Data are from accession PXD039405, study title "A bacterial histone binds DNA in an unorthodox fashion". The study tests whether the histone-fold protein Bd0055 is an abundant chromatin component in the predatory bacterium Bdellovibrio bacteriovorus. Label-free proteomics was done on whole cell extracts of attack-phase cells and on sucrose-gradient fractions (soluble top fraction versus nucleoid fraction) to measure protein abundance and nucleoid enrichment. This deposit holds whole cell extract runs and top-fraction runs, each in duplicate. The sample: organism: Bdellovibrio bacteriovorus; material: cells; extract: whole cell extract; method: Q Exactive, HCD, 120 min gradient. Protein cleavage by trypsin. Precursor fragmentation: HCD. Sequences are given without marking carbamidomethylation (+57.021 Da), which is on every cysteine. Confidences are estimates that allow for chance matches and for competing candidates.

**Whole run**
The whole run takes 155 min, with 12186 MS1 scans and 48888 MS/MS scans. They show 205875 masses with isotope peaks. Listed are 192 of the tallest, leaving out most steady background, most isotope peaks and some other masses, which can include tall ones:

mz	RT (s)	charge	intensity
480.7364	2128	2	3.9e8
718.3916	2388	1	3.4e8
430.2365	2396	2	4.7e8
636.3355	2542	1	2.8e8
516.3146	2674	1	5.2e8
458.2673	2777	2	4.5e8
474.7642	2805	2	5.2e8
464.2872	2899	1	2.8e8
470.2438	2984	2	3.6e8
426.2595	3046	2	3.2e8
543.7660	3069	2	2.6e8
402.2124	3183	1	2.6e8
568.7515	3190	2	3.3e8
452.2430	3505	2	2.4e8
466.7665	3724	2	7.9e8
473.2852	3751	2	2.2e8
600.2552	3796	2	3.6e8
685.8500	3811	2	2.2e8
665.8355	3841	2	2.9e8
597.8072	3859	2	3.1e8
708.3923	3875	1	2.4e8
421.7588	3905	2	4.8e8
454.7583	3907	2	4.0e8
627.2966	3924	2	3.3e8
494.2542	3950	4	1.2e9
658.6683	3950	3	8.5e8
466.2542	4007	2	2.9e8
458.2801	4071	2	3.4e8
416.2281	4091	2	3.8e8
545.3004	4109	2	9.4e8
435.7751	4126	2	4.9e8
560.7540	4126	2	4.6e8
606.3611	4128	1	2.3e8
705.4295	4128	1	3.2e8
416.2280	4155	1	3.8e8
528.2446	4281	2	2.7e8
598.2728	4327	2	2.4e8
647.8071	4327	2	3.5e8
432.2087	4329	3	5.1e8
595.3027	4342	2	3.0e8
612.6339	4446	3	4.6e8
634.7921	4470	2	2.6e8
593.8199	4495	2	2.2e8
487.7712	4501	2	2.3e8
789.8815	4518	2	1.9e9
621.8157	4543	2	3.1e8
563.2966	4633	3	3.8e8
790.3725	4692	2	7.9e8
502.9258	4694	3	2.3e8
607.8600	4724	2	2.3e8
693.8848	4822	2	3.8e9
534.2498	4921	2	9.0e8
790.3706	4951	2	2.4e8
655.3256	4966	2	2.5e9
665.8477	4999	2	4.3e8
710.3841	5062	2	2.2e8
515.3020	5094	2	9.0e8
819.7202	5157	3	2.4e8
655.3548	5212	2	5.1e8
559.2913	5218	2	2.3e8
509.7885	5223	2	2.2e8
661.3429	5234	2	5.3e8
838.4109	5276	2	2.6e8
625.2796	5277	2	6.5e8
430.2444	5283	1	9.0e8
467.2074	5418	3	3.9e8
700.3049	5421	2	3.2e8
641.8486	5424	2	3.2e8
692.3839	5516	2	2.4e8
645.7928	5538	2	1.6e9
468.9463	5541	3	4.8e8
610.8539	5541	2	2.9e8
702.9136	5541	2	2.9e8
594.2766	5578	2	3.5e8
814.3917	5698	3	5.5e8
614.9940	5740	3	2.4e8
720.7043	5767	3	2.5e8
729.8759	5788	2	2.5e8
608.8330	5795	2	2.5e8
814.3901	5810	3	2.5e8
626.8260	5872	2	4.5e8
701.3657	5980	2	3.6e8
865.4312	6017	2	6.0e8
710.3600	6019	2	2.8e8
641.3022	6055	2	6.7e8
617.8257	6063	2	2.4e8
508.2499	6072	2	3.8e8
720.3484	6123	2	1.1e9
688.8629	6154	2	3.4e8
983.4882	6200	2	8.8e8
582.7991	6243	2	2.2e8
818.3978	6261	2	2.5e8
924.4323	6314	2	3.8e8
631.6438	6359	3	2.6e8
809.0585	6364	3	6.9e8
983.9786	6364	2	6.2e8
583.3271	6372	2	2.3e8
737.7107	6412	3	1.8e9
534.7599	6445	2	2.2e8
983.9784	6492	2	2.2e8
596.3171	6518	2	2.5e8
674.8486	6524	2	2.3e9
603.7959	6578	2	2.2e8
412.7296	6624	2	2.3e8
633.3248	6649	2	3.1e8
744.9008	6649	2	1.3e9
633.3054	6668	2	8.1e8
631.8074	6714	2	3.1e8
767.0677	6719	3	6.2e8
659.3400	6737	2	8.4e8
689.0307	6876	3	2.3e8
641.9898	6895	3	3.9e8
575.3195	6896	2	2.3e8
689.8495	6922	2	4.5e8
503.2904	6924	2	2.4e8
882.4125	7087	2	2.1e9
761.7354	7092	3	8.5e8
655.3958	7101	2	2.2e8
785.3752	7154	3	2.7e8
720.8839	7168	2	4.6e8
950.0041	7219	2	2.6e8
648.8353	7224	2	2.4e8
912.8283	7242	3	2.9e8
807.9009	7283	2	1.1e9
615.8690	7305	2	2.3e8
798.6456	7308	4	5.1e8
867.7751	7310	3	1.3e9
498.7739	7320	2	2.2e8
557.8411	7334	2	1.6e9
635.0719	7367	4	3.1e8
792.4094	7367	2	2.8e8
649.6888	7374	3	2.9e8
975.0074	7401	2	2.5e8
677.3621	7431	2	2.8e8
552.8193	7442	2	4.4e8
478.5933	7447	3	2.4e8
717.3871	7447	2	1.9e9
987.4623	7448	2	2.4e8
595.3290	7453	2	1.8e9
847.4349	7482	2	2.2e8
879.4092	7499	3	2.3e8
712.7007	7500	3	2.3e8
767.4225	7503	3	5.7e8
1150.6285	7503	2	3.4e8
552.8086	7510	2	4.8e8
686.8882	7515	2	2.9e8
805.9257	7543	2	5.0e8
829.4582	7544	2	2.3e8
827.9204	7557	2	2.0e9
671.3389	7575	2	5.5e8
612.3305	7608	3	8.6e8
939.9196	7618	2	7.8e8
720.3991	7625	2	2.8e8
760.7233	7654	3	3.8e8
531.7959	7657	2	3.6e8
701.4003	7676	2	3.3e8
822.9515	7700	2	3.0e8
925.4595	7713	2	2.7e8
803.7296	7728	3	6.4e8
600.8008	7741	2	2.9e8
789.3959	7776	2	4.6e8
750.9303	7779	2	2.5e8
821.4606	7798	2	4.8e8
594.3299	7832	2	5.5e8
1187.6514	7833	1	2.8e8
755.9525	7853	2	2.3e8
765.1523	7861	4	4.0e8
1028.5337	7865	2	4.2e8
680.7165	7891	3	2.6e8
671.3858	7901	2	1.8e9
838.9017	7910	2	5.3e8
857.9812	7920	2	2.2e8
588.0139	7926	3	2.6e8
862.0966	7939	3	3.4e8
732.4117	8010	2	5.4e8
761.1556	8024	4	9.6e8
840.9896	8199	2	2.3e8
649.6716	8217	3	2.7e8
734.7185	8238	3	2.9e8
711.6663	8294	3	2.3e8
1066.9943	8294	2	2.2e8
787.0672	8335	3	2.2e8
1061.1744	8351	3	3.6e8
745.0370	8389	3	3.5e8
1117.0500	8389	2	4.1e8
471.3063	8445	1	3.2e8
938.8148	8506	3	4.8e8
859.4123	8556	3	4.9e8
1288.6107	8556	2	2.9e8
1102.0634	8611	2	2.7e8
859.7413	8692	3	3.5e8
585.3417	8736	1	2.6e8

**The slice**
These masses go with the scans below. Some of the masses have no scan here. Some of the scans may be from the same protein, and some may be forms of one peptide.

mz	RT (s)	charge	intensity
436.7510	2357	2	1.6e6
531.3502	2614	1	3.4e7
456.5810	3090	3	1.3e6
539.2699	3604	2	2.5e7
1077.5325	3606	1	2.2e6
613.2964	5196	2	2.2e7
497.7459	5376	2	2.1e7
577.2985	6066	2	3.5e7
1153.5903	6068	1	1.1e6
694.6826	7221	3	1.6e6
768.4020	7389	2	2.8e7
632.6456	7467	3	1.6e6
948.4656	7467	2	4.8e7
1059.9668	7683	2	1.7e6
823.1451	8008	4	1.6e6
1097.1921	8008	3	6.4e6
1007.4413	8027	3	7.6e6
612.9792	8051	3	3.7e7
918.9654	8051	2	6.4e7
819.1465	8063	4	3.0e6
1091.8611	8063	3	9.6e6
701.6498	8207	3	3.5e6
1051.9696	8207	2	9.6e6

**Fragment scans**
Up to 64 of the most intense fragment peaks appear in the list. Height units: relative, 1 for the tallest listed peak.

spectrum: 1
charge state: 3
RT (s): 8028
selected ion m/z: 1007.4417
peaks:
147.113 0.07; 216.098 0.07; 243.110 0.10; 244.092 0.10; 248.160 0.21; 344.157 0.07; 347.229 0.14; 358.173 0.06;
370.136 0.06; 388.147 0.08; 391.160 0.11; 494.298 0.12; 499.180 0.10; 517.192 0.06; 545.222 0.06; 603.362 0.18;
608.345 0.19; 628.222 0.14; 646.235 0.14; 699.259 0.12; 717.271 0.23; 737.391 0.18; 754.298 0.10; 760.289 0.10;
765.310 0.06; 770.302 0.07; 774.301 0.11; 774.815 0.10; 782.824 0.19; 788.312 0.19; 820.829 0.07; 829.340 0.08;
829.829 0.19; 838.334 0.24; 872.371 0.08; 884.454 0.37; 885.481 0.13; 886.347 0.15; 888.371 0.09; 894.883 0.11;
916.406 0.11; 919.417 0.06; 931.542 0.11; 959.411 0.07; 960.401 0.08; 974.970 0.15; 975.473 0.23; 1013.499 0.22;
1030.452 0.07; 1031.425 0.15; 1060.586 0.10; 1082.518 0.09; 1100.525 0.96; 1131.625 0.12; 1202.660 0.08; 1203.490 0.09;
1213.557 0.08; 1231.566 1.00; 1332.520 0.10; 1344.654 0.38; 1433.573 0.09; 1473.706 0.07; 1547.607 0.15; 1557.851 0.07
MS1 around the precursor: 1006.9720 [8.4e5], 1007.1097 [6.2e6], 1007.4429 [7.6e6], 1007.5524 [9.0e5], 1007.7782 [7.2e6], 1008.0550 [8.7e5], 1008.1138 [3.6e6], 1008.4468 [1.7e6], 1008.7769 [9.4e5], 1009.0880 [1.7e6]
Plausible peptides: {"AGDGSEEAAKN[Deamidated]GDETNQLMSEFENFVTK as its M+1 isotope": "fairly high, 90%"}
Source protein: Uncharacterized protein (Bd2687, Q6MJT1)
Annotated peaks: 147.113: y1, 248.160: y2, 347.229: y3, 494.298: y4, 608.345: y5, 737.391: y6, 884.454: y7, 1013.499: y8, 1100.525: y9, 1231.566: y10, 1344.654: y11, 244.092: b3, 388.147: b5, 517.192: b6, 646.235: b7, 717.271: b8, 788.312: b9, 916.406: b10, 1031.425: b11, 1203.490: b13, 1332.520: b14, 1433.573: b15, 1547.607: b16, 774.301: b16++, 838.334: b17++, 894.883: b18++, 960.401: b19++, 1082.518: y9-H2O, 1213.557: y10-H2O, 370.136: b5-H2O, 499.180: b6-H2O, 628.222: b7-H2O, 699.259: b8-H2O, 770.302: b9-H2O, 765.310: b16-H2O++, 829.340: b17-H2O++, 829.829: b17-NH3++, 216.098: a3, 243.110: NQ internal, 344.157: TNQ internal, 391.160: FEN internal

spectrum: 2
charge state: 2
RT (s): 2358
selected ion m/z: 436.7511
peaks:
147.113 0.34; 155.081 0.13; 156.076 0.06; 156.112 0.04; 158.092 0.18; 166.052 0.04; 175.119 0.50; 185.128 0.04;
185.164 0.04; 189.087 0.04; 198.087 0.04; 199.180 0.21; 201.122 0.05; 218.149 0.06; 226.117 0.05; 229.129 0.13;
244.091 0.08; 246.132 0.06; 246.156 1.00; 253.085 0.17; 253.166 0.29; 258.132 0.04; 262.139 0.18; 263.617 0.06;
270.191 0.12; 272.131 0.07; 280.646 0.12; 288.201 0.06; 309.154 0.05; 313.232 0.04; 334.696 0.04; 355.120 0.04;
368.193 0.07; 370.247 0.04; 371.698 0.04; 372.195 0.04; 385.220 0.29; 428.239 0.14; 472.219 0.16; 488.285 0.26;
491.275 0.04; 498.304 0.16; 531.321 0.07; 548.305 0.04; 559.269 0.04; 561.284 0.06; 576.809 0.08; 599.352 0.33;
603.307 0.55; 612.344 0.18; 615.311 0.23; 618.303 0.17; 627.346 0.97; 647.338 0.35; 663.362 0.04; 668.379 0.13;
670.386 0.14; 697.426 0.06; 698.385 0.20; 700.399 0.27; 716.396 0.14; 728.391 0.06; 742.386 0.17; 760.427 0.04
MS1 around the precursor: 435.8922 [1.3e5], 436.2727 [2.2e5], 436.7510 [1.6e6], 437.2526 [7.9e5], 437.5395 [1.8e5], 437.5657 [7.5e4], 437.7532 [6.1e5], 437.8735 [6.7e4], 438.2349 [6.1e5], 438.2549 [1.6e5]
Plausible peptides: {"LRDLEAR": "high, 99%"}
Source protein: Uncharacterized protein (Bd2687, Q6MJT1)
Annotated peaks: 175.119: y1, 246.156: y2, 488.285: y4, 603.307: y5, 270.191: b2, 385.220: b3, 498.304: b4, 627.346: b5, 698.385: b6, 158.092: y1-NH3, 229.129: y2-NH3, 742.386: y6-NH3, 371.698: y6-NH3++, 253.166: b2-NH3, 368.193: b3-NH3, 599.352: a5, 670.386: a6, 428.239: precursor-NH3++

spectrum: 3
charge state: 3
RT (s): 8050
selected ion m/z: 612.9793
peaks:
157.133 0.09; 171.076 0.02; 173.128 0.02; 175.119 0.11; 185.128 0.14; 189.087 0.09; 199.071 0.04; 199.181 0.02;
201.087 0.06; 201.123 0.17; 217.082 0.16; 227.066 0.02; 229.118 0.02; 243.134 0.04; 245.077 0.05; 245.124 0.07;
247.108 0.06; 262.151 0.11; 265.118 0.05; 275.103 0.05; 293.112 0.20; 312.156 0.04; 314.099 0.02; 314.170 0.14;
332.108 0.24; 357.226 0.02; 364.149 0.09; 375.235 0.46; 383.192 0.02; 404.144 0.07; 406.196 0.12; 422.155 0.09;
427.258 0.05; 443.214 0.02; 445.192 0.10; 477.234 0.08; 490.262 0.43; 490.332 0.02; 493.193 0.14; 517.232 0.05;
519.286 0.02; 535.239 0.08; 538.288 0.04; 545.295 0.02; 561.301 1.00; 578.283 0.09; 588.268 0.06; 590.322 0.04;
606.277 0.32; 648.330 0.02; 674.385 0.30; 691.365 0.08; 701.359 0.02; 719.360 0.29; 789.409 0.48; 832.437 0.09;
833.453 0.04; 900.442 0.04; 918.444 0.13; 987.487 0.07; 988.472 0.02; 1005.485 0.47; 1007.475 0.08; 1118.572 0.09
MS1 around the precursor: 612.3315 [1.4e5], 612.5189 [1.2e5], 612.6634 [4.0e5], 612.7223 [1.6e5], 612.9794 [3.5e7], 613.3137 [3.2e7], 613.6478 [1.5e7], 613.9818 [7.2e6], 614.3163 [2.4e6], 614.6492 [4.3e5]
Plausible peptides: {"LAEYEIISEDIADLSR": "high, 99%"}
Source protein: Uncharacterized protein (Bd2687, Q6MJT1)
Annotated peaks: 175.119: y1, 262.151: y2, 375.235: y3, 490.262: y4, 561.301: y5, 674.385: y6, 789.409: y7, 918.444: y8, 1005.485: y9, 1118.572: y10, 185.128: b2, 314.170: b3, 477.234: b4, 606.277: b5, 719.360: b6, 832.437: b7, 245.124: y2-NH3, 357.226: y3-H2O, 900.442: y8-H2O, 588.268: b5-H2O, 701.359: b6-H2O, 157.133: a2, 578.283: a5, 691.365: a6, 173.128: IS-CO internal, 189.087: SE-CO internal, 199.071: SE-H2O internal, 201.087: AE internal, 201.123: IS internal, 217.082: SE internal, 227.066: ED-H2O internal, 229.118: DI internal, 243.134: EI internal, 245.077: ED internal, 265.118: EY-CO internal, 275.103: EY-H2O internal, 293.112: EY internal, 314.099: SED-H2O internal, 332.108: SED internal, 364.149: AEY internal, 404.144: EYE-H2O internal, 406.196: YEI internal, 422.155: EYE internal, 445.192: ISED internal, 493.193: AEYE internal, 535.239: EYEI internal

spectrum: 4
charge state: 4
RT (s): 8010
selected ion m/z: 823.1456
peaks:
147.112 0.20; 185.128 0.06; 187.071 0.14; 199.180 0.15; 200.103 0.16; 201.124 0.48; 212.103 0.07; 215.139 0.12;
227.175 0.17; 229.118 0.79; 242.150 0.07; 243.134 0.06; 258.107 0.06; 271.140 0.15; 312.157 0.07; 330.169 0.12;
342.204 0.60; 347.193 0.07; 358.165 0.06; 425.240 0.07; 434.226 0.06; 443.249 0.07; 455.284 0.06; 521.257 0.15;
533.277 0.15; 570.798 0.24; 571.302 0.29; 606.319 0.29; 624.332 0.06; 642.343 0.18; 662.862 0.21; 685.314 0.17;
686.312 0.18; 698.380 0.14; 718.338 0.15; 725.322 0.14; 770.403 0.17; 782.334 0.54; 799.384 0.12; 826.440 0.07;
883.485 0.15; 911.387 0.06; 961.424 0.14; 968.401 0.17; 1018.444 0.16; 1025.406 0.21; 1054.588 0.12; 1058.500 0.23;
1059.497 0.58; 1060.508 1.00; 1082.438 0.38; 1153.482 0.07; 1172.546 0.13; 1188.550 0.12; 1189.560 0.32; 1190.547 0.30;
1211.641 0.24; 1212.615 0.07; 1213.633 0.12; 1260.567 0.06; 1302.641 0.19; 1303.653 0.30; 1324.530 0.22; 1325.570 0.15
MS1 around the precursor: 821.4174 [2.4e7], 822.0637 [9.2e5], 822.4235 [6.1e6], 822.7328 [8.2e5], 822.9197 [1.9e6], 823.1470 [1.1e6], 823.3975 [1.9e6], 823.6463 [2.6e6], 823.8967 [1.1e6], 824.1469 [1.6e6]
Plausible peptides: {"VETLQAQLQEALAAAQAASAGGGAGGGEGGM[Oxidation]SSAEK": "high, 99%"}
Source protein: Uncharacterized protein (Bd2687, Q6MJT1)
Annotated peaks: 147.112: y1, 347.193: y3, 434.226: y4, 521.257: y5, 725.322: y7, 782.334: y8, 911.387: y9, 968.401: y10, 1025.406: y11, 1082.438: y12, 1153.482: y13, 1324.530: y16, 1260.567: y29++, 229.118: b2, 330.169: b3, 443.249: b4, 571.302: b5, 642.343: b6, 770.403: b7, 883.485: b8, 1211.641: b11, 718.338: y8-CH4SO, 961.424: y11-CH4SO, 1018.444: y12-CH4SO, 312.157: b3-H2O, 425.240: b4-H2O, 624.332: b6-H2O, 201.124: a2, 271.140: AAQ internal

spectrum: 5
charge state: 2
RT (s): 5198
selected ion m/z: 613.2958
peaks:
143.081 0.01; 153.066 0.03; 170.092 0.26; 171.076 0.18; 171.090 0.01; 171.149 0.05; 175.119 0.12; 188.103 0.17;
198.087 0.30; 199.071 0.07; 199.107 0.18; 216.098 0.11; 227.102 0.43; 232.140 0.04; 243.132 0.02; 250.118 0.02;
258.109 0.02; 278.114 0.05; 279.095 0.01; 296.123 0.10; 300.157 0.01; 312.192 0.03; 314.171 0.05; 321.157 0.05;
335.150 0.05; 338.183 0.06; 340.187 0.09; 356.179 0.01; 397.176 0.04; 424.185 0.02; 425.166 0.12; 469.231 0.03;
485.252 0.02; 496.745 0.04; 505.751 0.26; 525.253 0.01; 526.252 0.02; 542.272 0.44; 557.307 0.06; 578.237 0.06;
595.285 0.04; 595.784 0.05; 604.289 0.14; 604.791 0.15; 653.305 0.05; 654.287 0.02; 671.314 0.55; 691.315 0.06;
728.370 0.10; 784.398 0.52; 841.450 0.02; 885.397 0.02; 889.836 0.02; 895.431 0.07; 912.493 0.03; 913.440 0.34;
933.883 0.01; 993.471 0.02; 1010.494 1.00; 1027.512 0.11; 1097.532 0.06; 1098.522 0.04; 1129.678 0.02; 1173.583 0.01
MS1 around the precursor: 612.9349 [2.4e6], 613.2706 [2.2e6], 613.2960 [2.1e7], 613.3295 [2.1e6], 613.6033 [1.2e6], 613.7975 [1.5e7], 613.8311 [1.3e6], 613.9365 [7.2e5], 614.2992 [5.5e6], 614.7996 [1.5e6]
Plausible peptides: {"QSPEIEGFYR": "high, 99%"}
Source protein: Uncharacterized protein (Bd3296, Q6MI73)
Annotated peaks: 175.119: y1, 338.183: y2, 485.252: y3, 542.272: y4, 671.314: y5, 784.398: y6, 913.440: y7, 1010.494: y8, 505.751: y8++, 1097.532: y9, 216.098: b2, 321.157: y2-NH3, 653.305: y5-H2O, 654.287: y5-NH3, 895.431: y7-H2O, 993.471: y8-NH3, 496.745: y8-H2O++, 198.087: b2-H2O, 199.071: b2-NH3, 296.123: b3-NH3, 424.185: b4-H2O, 425.166: b4-NH3, 188.103: a2, 604.289: precursor-H2O++, 199.107: PE-CO internal, 227.102: PE internal, 243.132: EI internal, 300.157: IEG internal, 340.187: PEI internal, 469.231: PEIE internal, 526.252: PEIEG internal, 604.791: precursor-H2O++ M+1

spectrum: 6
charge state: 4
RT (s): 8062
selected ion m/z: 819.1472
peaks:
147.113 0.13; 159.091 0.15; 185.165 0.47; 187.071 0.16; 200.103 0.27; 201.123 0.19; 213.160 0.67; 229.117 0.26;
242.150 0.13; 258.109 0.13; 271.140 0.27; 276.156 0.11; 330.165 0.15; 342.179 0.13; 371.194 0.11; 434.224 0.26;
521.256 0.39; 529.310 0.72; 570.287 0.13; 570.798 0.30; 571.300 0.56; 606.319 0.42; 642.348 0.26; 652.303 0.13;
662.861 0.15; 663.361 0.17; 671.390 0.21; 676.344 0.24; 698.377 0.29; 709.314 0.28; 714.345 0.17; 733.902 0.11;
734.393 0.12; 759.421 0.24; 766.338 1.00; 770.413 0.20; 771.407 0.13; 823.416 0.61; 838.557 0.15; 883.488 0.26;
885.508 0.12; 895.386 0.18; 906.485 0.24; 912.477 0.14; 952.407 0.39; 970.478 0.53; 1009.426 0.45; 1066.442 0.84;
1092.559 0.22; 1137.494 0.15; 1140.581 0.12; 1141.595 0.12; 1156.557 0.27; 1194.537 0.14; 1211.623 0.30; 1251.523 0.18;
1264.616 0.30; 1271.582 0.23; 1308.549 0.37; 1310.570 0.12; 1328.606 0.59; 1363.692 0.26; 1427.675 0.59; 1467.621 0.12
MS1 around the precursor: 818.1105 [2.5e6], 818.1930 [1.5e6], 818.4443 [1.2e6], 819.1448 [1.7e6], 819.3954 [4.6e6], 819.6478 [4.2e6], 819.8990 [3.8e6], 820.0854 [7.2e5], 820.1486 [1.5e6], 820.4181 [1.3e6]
Compared with scan 4, the neutral mass is about 15.99 Da lighter. Shared peaks include that scan's b5, b6, b7, b8, b11, y1, y4 and y5. Moved by the same mass: that scan's y7 to 709.314, y8 to 766.338, y9 to 895.386, y10 to 952.407, y11 to 1009.426.
Plausible peptides: {"VETLQAQLQEALAAAQAASAGGGAGGGEGGMSSAEK": "high, 99%"}
Source protein: Uncharacterized protein (Bd2687, Q6MJT1)
Annotated peaks: 147.113: y1, 276.156: y2, 434.224: y4, 521.256: y5, 652.303: y6, 709.314: y7, 766.338: y8, 895.386: y9, 952.407: y10, 1009.426: y11, 1066.442: y12, 1137.494: y13, 1251.523: y15, 1308.549: y16, 229.117: b2, 330.165: b3, 571.300: b5, 642.348: b6, 770.413: b7, 883.488: b8, 1140.581: b10, 1211.623: b11, 201.123: a2, 187.071: GE internal, 200.103: QA internal, 242.150: LQ internal, 258.109: QE internal, 271.140: AAQ internal, 342.179: AAAQ internal, 371.194: LQE internal

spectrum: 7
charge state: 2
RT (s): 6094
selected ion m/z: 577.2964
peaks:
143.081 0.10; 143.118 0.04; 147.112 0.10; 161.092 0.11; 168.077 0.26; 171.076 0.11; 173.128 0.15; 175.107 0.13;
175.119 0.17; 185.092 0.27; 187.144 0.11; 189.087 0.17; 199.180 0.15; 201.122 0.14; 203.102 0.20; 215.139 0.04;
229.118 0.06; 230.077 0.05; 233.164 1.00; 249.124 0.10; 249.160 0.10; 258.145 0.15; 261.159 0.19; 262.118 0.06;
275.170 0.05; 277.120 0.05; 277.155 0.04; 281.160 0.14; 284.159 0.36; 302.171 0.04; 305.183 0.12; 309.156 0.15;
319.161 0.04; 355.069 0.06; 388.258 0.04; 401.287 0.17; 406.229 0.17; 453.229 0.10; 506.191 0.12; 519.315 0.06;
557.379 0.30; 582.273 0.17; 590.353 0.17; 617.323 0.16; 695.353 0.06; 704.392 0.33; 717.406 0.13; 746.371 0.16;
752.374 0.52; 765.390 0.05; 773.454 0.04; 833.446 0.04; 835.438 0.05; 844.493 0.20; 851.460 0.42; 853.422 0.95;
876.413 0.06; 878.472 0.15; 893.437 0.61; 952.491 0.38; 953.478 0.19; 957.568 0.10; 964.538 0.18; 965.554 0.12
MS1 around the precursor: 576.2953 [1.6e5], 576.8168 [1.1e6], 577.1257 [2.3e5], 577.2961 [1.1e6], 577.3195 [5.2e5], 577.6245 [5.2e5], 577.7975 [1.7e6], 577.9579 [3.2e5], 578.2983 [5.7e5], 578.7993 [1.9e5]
Plausible peptides: {"FIFENDLQK": "high, 99%"}
Source protein: Uncharacterized protein (Bd3296, Q6MI73)
Annotated peaks: 147.112: y1, 275.170: y2, 388.258: y3, 617.323: y5, 746.371: y6, 893.437: y7, 261.159: b2, 258.145: y2-NH3, 876.413: y7-NH3, 233.164: a2, 506.191: FEND internal
Probable co-eluting peptide: STLFNALTSAK (2+, m/z 576.82): 189.087: b2, 302.171: b3, 305.183: y3, 406.229: y4, 519.315: y5, 590.353: y6, 704.392: y7, 851.460: y8, 964.538: y9

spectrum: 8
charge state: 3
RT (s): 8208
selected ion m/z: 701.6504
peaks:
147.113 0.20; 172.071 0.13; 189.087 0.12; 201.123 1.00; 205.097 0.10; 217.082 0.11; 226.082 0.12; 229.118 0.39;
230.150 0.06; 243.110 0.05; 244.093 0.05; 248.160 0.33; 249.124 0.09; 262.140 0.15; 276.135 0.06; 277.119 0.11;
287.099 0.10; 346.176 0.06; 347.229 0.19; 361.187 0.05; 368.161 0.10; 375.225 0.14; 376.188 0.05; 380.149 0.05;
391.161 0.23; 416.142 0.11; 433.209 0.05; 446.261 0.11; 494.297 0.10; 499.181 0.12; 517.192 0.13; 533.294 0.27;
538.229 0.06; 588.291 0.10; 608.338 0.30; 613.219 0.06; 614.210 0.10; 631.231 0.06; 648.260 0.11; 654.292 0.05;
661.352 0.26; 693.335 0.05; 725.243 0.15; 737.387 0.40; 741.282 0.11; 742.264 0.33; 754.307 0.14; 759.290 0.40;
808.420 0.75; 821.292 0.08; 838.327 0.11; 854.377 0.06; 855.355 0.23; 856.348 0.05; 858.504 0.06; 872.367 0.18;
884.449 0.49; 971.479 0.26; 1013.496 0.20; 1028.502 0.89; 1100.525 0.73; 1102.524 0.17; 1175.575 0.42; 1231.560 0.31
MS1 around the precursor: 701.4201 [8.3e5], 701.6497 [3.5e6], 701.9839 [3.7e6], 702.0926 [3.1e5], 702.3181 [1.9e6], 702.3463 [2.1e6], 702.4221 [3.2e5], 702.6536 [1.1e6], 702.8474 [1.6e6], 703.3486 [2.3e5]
Plausible peptides: {"NGDETNQLMSEFENFVTK": "high, 99%"}
Source protein: Uncharacterized protein (Bd2687, Q6MJT1)
Annotated peaks: 147.113: y1, 248.160: y2, 347.229: y3, 494.297: y4, 608.338: y5, 737.387: y6, 884.449: y7, 1013.496: y8, 1100.525: y9, 1231.560: y10, 172.071: b2, 287.099: b3, 416.142: b4, 517.192: b5, 631.231: b6, 759.290: b7, 872.367: b8, 230.150: y2-H2O, 499.181: b5-H2O, 613.219: b6-H2O, 614.210: b6-NH3, 741.282: b7-H2O, 742.264: b7-NH3, 855.355: b8-NH3, 189.087: SE-CO internal, 201.123: VT internal, 217.082: SE internal, 226.082: EN-H2O internal, 243.110: NQ internal, 244.093: EN internal, 249.124: EF-CO internal, 277.119: EF internal, 361.187: NFV internal, 391.161: FEN internal, 538.229: FENF internal

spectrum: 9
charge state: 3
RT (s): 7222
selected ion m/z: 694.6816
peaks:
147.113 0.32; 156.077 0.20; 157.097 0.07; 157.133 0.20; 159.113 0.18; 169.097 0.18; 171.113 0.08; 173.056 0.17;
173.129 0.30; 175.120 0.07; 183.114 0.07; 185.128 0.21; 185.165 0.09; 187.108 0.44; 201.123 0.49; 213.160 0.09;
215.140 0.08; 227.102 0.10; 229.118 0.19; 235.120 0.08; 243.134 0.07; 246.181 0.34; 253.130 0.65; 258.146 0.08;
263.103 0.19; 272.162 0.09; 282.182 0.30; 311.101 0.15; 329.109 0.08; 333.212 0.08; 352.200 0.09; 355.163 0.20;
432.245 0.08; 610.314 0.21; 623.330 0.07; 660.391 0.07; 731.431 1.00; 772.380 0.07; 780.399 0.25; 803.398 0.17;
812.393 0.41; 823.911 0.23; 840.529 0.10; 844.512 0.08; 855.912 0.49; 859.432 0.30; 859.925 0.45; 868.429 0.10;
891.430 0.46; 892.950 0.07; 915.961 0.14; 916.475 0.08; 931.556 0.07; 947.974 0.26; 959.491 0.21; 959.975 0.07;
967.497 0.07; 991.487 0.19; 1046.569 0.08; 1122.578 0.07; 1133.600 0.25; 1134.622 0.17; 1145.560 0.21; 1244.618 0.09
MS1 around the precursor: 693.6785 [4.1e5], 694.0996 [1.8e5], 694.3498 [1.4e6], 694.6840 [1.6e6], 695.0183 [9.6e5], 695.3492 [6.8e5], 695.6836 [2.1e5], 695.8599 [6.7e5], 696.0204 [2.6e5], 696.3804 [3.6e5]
Plausible peptides: {"VSLASPEM[Oxidation]IREWSFGEVK as its M+1 isotope": "fairly high, 90%"}
Source protein: DNA-directed RNA polymerase subunit beta' (rpoC, Q6MJ10)
Annotated peaks: 147.113: y1, 246.181: y2, 432.245: y4, 812.393: y13++, 855.912: y14++, 891.430: y15++, 947.974: y16++, 991.487: y17++, 187.108: b2, 780.399: y13-CH4SO++, 823.911: y14-CH4SO++, 859.432: y15-CH4SO++, 959.491: y17-CH4SO++, 169.097: b2-H2O, 282.182: b3-H2O, 159.113: a2, 272.162: SLA internal

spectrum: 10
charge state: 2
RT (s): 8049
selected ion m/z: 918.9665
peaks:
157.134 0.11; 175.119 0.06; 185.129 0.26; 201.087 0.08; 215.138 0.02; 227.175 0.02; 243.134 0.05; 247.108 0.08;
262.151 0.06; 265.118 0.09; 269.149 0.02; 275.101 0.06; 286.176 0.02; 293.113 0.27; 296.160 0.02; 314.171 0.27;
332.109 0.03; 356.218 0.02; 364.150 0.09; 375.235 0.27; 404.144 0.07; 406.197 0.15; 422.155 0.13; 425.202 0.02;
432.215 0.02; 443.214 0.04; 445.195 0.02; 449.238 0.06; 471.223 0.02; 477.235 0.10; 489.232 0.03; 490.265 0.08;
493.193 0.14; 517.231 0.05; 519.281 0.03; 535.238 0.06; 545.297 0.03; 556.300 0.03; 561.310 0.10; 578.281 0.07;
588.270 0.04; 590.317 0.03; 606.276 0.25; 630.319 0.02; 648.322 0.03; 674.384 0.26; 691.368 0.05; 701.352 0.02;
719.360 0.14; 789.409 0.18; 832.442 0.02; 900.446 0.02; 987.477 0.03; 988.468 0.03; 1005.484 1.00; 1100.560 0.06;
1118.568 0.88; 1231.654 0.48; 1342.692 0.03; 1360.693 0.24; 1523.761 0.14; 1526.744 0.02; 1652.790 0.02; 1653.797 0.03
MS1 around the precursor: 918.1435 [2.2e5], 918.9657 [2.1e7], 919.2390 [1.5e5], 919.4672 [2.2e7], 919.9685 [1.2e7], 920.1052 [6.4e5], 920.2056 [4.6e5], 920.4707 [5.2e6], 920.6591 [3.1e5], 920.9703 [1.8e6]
Same neutral mass as scan 3, in a different charge state and at about the same time. The peaks in common include that scan's y1, y2, y3, y4, y6, y7, y9 and y10.
Plausible peptides: {"LAEYEIISEDIADLSR": "high, 99%"}
Source protein: Uncharacterized protein (Bd2687, Q6MJT1)
Annotated peaks: 175.119: y1, 262.151: y2, 375.235: y3, 490.265: y4, 674.384: y6, 789.409: y7, 1005.484: y9, 1118.568: y10, 1231.654: y11, 1360.693: y12, 1523.761: y13, 1652.790: y14, 185.129: b2, 314.171: b3, 477.235: b4, 606.276: b5, 719.360: b6, 832.442: b7, 900.446: y8-H2O, 987.477: y9-H2O, 1100.560: y10-H2O, 1342.692: y12-H2O, 296.160: b3-H2O, 588.270: b5-H2O, 701.352: b6-H2O, 157.134: a2, 286.176: a3, 449.238: a4, 578.281: a5, 691.368: a6, 201.087: AE internal, 215.138: EI-CO internal, 227.175: II internal, 243.134: EI internal, 265.118: EY-CO internal, 275.101: EY-H2O internal, 293.113: EY internal, 332.109: SED internal, 356.218: EII internal, 364.150: AEY internal, 404.144: EYE-H2O internal, 406.197: YEI internal, 422.155: EYE internal, 445.195: ISED internal, 493.193: AEYE internal, 519.281: YEII internal, 535.238: EYEI internal, 1653.797: y14 M+1

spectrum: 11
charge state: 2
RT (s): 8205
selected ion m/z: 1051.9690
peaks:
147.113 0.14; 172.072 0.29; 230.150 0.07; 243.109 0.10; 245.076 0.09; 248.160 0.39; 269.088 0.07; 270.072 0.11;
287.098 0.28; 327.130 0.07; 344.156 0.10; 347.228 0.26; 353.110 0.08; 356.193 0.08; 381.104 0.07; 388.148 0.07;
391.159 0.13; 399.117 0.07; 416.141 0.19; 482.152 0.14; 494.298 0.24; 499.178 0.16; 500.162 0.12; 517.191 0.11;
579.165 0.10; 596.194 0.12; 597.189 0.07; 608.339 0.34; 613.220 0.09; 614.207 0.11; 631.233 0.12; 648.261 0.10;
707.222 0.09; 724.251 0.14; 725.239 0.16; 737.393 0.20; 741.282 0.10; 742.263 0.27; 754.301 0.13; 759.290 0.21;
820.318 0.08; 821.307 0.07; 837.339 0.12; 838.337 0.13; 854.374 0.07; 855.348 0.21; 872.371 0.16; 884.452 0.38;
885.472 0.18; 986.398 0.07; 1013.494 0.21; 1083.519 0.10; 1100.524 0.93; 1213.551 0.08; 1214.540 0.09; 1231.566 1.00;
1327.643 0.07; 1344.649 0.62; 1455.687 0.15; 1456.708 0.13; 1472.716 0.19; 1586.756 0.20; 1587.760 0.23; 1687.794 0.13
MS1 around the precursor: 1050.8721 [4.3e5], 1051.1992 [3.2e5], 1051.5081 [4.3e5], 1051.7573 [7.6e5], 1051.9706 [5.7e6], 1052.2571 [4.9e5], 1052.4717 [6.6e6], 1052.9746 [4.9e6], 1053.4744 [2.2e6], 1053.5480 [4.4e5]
Same neutral mass as scan 8, at another charge and at about the same time. Recurring here: that scan's y2, y3, y4, y5, y7, y8, y9 and y10.
Plausible peptides: {"NGDETNQLMSEFENFVTK": "high, 99%"}
Source protein: Uncharacterized protein (Bd2687, Q6MJT1)
Annotated peaks: 147.113: y1, 248.160: y2, 347.228: y3, 494.298: y4, 608.339: y5, 884.452: y7, 1013.494: y8, 1100.524: y9, 1231.566: y10, 1344.649: y11, 1472.716: y12, 1586.756: y13, 1687.794: y14, 172.072: b2, 287.098: b3, 416.141: b4, 517.191: b5, 631.233: b6, 759.290: b7, 872.371: b8, 230.150: y2-H2O, 1213.551: y10-H2O, 1214.540: y10-NH3, 1455.687: y12-NH3, 269.088: b3-H2O, 270.072: b3-NH3, 399.117: b4-NH3, 499.178: b5-H2O, 500.162: b5-NH3, 613.220: b6-H2O, 614.207: b6-NH3, 741.282: b7-H2O, 742.263: b7-NH3, 855.348: b8-NH3, 388.148: a4, 243.109: NQ internal, 245.076: DE internal, 344.156: TNQ internal, 356.193: NQL internal, 391.159: FEN internal, 1587.760: y13 M+1

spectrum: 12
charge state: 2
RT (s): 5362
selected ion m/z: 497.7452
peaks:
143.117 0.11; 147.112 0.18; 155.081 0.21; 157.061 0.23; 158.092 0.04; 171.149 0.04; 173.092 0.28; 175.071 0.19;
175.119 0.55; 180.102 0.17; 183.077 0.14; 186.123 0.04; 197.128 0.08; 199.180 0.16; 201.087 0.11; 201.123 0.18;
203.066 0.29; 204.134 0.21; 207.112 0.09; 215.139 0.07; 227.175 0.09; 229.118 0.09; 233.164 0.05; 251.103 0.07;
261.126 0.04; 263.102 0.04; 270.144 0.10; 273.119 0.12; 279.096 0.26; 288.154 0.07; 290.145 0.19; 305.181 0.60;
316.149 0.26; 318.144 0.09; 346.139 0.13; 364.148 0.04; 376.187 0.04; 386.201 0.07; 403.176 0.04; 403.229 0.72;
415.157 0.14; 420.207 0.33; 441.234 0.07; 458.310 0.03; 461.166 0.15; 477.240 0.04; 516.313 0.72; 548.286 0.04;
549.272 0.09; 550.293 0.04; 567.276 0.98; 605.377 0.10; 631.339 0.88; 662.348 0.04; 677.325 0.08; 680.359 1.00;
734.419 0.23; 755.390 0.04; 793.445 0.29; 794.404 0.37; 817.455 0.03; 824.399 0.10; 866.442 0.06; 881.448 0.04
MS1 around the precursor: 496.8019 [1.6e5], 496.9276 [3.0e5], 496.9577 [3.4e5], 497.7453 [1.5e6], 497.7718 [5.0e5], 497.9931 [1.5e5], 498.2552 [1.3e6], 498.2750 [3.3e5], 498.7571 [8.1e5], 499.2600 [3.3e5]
Plausible peptides: {"EAYDILDR": "high, 99%"}
Source protein: Uncharacterized protein (Bd3296, Q6MI73)
Annotated peaks: 175.119: y1, 290.145: y2, 403.229: y3, 516.313: y4, 631.339: y5, 794.404: y6, 201.087: b2, 364.148: b3, 158.092: y1-NH3, 273.119: y2-NH3, 386.201: y3-NH3, 183.077: b2-H2O, 346.139: b3-H2O, 461.166: b4-H2O, 173.092: a2
Probable co-eluting peptide: IM[Oxidation]EFLAVR (2+, m/z 497.77): 261.126: b2, 458.310: y4, 605.377: y5, 734.419: y6, 881.448: y7

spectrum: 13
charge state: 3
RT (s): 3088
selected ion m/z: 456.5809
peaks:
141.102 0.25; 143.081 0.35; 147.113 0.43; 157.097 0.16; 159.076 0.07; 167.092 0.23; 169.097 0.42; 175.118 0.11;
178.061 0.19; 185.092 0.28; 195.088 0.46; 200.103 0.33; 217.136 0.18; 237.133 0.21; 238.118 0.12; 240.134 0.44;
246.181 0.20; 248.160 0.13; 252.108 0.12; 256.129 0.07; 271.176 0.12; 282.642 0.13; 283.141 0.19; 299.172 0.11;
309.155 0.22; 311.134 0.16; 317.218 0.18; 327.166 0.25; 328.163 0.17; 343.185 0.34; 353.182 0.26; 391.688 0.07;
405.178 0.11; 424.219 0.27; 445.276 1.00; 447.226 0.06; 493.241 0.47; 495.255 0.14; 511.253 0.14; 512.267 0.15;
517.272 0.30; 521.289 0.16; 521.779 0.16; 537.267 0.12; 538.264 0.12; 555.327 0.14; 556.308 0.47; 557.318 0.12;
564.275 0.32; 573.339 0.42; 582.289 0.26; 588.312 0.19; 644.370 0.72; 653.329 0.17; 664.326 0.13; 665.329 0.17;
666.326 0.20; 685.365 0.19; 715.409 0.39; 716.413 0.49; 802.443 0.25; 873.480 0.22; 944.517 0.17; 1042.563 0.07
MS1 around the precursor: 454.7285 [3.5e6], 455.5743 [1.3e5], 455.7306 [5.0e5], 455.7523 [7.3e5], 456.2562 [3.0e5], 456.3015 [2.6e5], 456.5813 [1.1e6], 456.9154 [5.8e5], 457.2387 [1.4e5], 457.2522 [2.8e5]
Plausible peptides: {"AAPSPAASAAQGAAVK": "high, 99%"}
Source protein: Uncharacterized protein (Bd2687, Q6MJT1)
Annotated peaks: 147.113: y1, 246.181: y2, 317.218: y3, 445.276: y5, 573.339: y6, 644.370: y7, 715.409: y8, 802.443: y9, 873.480: y10, 944.517: y11, 521.289: y12++, 143.081: b2, 240.134: b3, 327.166: b4, 424.219: b5, 495.255: b6, 653.329: b8, 556.308: y6-NH3, 309.155: b4-H2O, 299.172: a4, 141.102: AP-CO internal, 157.097: PS-CO internal, 159.076: AS internal, 169.097: AP internal, 185.092: PS internal, 200.103: AQ internal, 238.118: APS-H2O internal, 256.129: APS internal, 328.163: AAQG internal, 353.182: APSP internal, 511.253: PSPAAS internal

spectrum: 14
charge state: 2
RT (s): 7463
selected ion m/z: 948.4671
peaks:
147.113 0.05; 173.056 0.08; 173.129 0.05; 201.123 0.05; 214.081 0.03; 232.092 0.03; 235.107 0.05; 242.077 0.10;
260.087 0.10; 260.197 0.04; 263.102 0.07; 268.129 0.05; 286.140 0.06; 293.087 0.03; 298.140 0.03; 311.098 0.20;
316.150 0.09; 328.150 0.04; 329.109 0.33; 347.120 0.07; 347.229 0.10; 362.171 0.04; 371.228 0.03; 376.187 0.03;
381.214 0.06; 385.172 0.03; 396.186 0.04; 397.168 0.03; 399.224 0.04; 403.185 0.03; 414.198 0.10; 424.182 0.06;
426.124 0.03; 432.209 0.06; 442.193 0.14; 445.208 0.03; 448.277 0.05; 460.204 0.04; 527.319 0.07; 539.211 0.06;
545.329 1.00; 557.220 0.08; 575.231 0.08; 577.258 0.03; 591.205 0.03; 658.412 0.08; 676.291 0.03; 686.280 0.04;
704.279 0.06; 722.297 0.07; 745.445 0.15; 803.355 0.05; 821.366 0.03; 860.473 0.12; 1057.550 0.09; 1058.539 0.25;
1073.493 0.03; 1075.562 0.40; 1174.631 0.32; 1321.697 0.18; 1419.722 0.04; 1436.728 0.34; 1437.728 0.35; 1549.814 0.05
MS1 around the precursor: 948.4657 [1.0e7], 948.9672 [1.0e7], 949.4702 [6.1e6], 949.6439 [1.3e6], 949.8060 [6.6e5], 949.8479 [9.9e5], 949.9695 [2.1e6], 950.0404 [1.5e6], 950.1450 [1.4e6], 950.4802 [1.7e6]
Plausible peptides: {"DGSSIDFVQSDSLPTSLK": "high, 99%"}
Source protein: Uncharacterized protein (Bd3296, Q6MI73)
Annotated peaks: 147.113: y1, 260.197: y2, 347.229: y3, 448.277: y4, 545.329: y5, 658.412: y6, 745.445: y7, 860.473: y8, 1075.562: y10, 1174.631: y11, 1321.697: y12, 1436.728: y13, 1549.814: y14, 173.056: b2, 260.087: b3, 347.120: b4, 460.204: b5, 575.231: b6, 722.297: b7, 821.366: b8, 527.319: y5-H2O, 1057.550: y10-H2O, 1058.539: y10-NH3, 242.077: b3-H2O, 329.109: b4-H2O, 442.193: b5-H2O, 557.220: b6-H2O, 803.355: b8-H2O, 232.092: a3, 432.209: a5, 173.129: SI-CO internal, 201.123: SI internal, 235.107: DF-CO internal, 263.102: DF internal, 268.129: PTS-H2O internal, 286.140: PTS internal, 298.140: SID-H2O internal, 316.150: SID internal, 362.171: DFV internal, 376.187: IDF internal, 399.224: SLPT internal, 403.185: SSID internal, 1437.728: y13 M+1

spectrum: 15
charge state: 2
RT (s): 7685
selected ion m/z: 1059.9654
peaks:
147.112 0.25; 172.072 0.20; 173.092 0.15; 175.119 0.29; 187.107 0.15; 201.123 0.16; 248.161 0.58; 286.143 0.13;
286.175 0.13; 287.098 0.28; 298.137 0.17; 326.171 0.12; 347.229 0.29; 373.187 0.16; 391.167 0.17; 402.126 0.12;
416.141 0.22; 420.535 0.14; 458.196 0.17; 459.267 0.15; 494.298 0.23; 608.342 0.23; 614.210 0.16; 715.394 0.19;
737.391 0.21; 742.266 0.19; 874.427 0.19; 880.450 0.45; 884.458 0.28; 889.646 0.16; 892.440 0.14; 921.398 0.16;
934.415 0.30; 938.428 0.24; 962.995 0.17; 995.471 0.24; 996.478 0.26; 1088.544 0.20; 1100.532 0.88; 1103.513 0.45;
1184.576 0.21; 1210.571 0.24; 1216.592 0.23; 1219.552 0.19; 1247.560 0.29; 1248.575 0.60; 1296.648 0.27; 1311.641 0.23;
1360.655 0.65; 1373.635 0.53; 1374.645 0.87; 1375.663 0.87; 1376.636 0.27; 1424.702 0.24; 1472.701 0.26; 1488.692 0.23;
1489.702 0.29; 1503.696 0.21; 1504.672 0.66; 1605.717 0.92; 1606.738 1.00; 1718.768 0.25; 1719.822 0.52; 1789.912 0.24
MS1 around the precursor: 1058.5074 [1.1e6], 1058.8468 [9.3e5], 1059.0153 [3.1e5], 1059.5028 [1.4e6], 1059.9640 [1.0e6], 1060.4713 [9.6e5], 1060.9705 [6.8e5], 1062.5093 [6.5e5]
Compared with scan 8, the neutral mass is about 15.99 Da heavier. The peaks in common include that scan's y1, y2, y3, y4, y5, y6, y7 and y9. Shifted by that mass: scan 8's y10 to 1247.560.
Plausible peptides: {"NGDETNQLM[Oxidation]SEFENFVTK": "high, 99%"}
Source protein: Uncharacterized protein (Bd2687, Q6MJT1)
Annotated peaks: 147.112: y1, 248.161: y2, 347.229: y3, 494.298: y4, 608.342: y5, 737.391: y6, 884.458: y7, 1100.532: y9, 1247.560: y10, 1360.655: y11, 1488.692: y12, 172.072: b2, 287.098: b3, 416.141: b4, 995.471: y8-H2O, 996.478: y8-NH3, 1296.648: y11-CH4SO, 1424.702: y12-CH4SO, 614.210: b6-NH3, 742.266: b7-NH3, 1489.702: y12 M+1

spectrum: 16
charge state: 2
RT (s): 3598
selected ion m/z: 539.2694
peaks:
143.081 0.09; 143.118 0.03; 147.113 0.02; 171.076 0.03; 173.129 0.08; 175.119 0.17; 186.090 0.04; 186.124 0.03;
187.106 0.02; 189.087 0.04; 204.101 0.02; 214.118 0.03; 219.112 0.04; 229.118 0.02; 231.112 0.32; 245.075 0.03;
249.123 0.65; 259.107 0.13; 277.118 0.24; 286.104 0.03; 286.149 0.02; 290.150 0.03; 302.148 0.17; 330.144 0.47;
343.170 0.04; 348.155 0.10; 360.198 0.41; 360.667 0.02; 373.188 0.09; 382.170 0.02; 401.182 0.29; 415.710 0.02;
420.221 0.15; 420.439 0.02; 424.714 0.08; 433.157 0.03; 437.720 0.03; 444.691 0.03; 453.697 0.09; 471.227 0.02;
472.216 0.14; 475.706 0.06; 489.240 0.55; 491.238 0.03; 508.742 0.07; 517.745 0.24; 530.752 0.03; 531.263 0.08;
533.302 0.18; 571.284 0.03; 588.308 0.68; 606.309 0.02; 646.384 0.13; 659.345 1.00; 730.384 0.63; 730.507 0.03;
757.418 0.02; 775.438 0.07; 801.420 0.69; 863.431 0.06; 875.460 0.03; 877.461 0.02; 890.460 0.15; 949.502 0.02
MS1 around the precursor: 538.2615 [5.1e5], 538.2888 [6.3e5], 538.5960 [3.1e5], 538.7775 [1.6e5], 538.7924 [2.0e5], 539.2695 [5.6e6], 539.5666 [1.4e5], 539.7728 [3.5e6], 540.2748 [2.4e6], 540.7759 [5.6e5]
Plausible peptides: {"EFAAAVEGQR": "high, 99%"}
Source protein: Uncharacterized protein (Bd2687, Q6MJT1)
Annotated peaks: 175.119: y1, 360.198: y3, 489.240: y4, 588.308: y5, 659.345: y6, 730.384: y7, 801.420: y8, 277.118: b2, 348.155: b3, 286.149: y2-NH3, 343.170: y3-NH3, 471.227: y4-H2O, 259.107: b2-H2O, 330.144: b3-H2O, 401.182: b4-H2O, 472.216: b5-H2O, 571.284: b6-H2O, 249.123: a2, 530.752: precursor-NH3++, 143.081: AA internal, 214.118: AAA internal, 219.112: FA internal, 229.118: VE internal, 290.150: FAA internal

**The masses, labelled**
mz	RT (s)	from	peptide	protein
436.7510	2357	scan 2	LRDLEAR	Uncharacterized protein (Q6MJT1)
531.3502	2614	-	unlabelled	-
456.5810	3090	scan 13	AAPSPAASAAQGAAVK	Uncharacterized protein (Q6MJT1)
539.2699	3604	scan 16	EFAAAVEGQR	Uncharacterized protein (Q6MJT1)
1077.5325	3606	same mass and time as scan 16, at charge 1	EFAAAVEGQR	Uncharacterized protein (Q6MJT1)
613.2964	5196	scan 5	QSPEIEGFYR	Uncharacterized protein (Q6MI73)
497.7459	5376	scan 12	EAYDILDR	Uncharacterized protein (Q6MI73)
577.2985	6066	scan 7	FIFENDLQK	Uncharacterized protein (Q6MI73)
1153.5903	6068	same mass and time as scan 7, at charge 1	FIFENDLQK	Uncharacterized protein (Q6MI73)
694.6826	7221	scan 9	VSLASPEM[Oxidation]IREWSFGEVK as its M+1 isotope	rpoC
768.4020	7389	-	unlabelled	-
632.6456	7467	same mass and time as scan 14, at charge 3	DGSSIDFVQSDSLPTSLK	Uncharacterized protein (Q6MI73)
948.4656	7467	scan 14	DGSSIDFVQSDSLPTSLK	Uncharacterized protein (Q6MI73)
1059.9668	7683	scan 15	NGDETNQLM[Oxidation]SEFENFVTK	Uncharacterized protein (Q6MJT1)
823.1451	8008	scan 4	VETLQAQLQEALAAAQAASAGGGAGGGEGGM[Oxidation]SSAEK	Uncharacterized protein (Q6MJT1)
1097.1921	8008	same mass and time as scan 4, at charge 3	VETLQAQLQEALAAAQAASAGGGAGGGEGGM[Oxidation]SSAEK	Uncharacterized protein (Q6MJT1)
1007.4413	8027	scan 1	AGDGSEEAAKN[Deamidated]GDETNQLMSEFENFVTK as its M+1 isotope	Uncharacterized protein (Q6MJT1)
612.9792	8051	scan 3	LAEYEIISEDIADLSR	Uncharacterized protein (Q6MJT1)
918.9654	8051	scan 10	LAEYEIISEDIADLSR	Uncharacterized protein (Q6MJT1)
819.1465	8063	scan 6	VETLQAQLQEALAAAQAASAGGGAGGGEGGMSSAEK	Uncharacterized protein (Q6MJT1)
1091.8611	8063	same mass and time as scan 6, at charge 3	VETLQAQLQEALAAAQAASAGGGAGGGEGGMSSAEK	Uncharacterized protein (Q6MJT1)
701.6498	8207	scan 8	NGDETNQLMSEFENFVTK	Uncharacterized protein (Q6MJT1)
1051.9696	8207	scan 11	NGDETNQLMSEFENFVTK	Uncharacterized protein (Q6MJT1)

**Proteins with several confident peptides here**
- Scans 1, 2, 3, 4, 6, 8, 10, 11, 13, 15 and 16: 7 peptides of Uncharacterized protein (Bd2687, Q6MJT1). These scans cover residues 139-174, 181-203, 220-235, 278-287 and 296-323 of its 325 residues.
- Scans 5, 7, 12 and 14: 4 peptides of Uncharacterized protein (Bd3296, Q6MI73). These scans cover residues 10-27 and 31-57 of its 95 residues.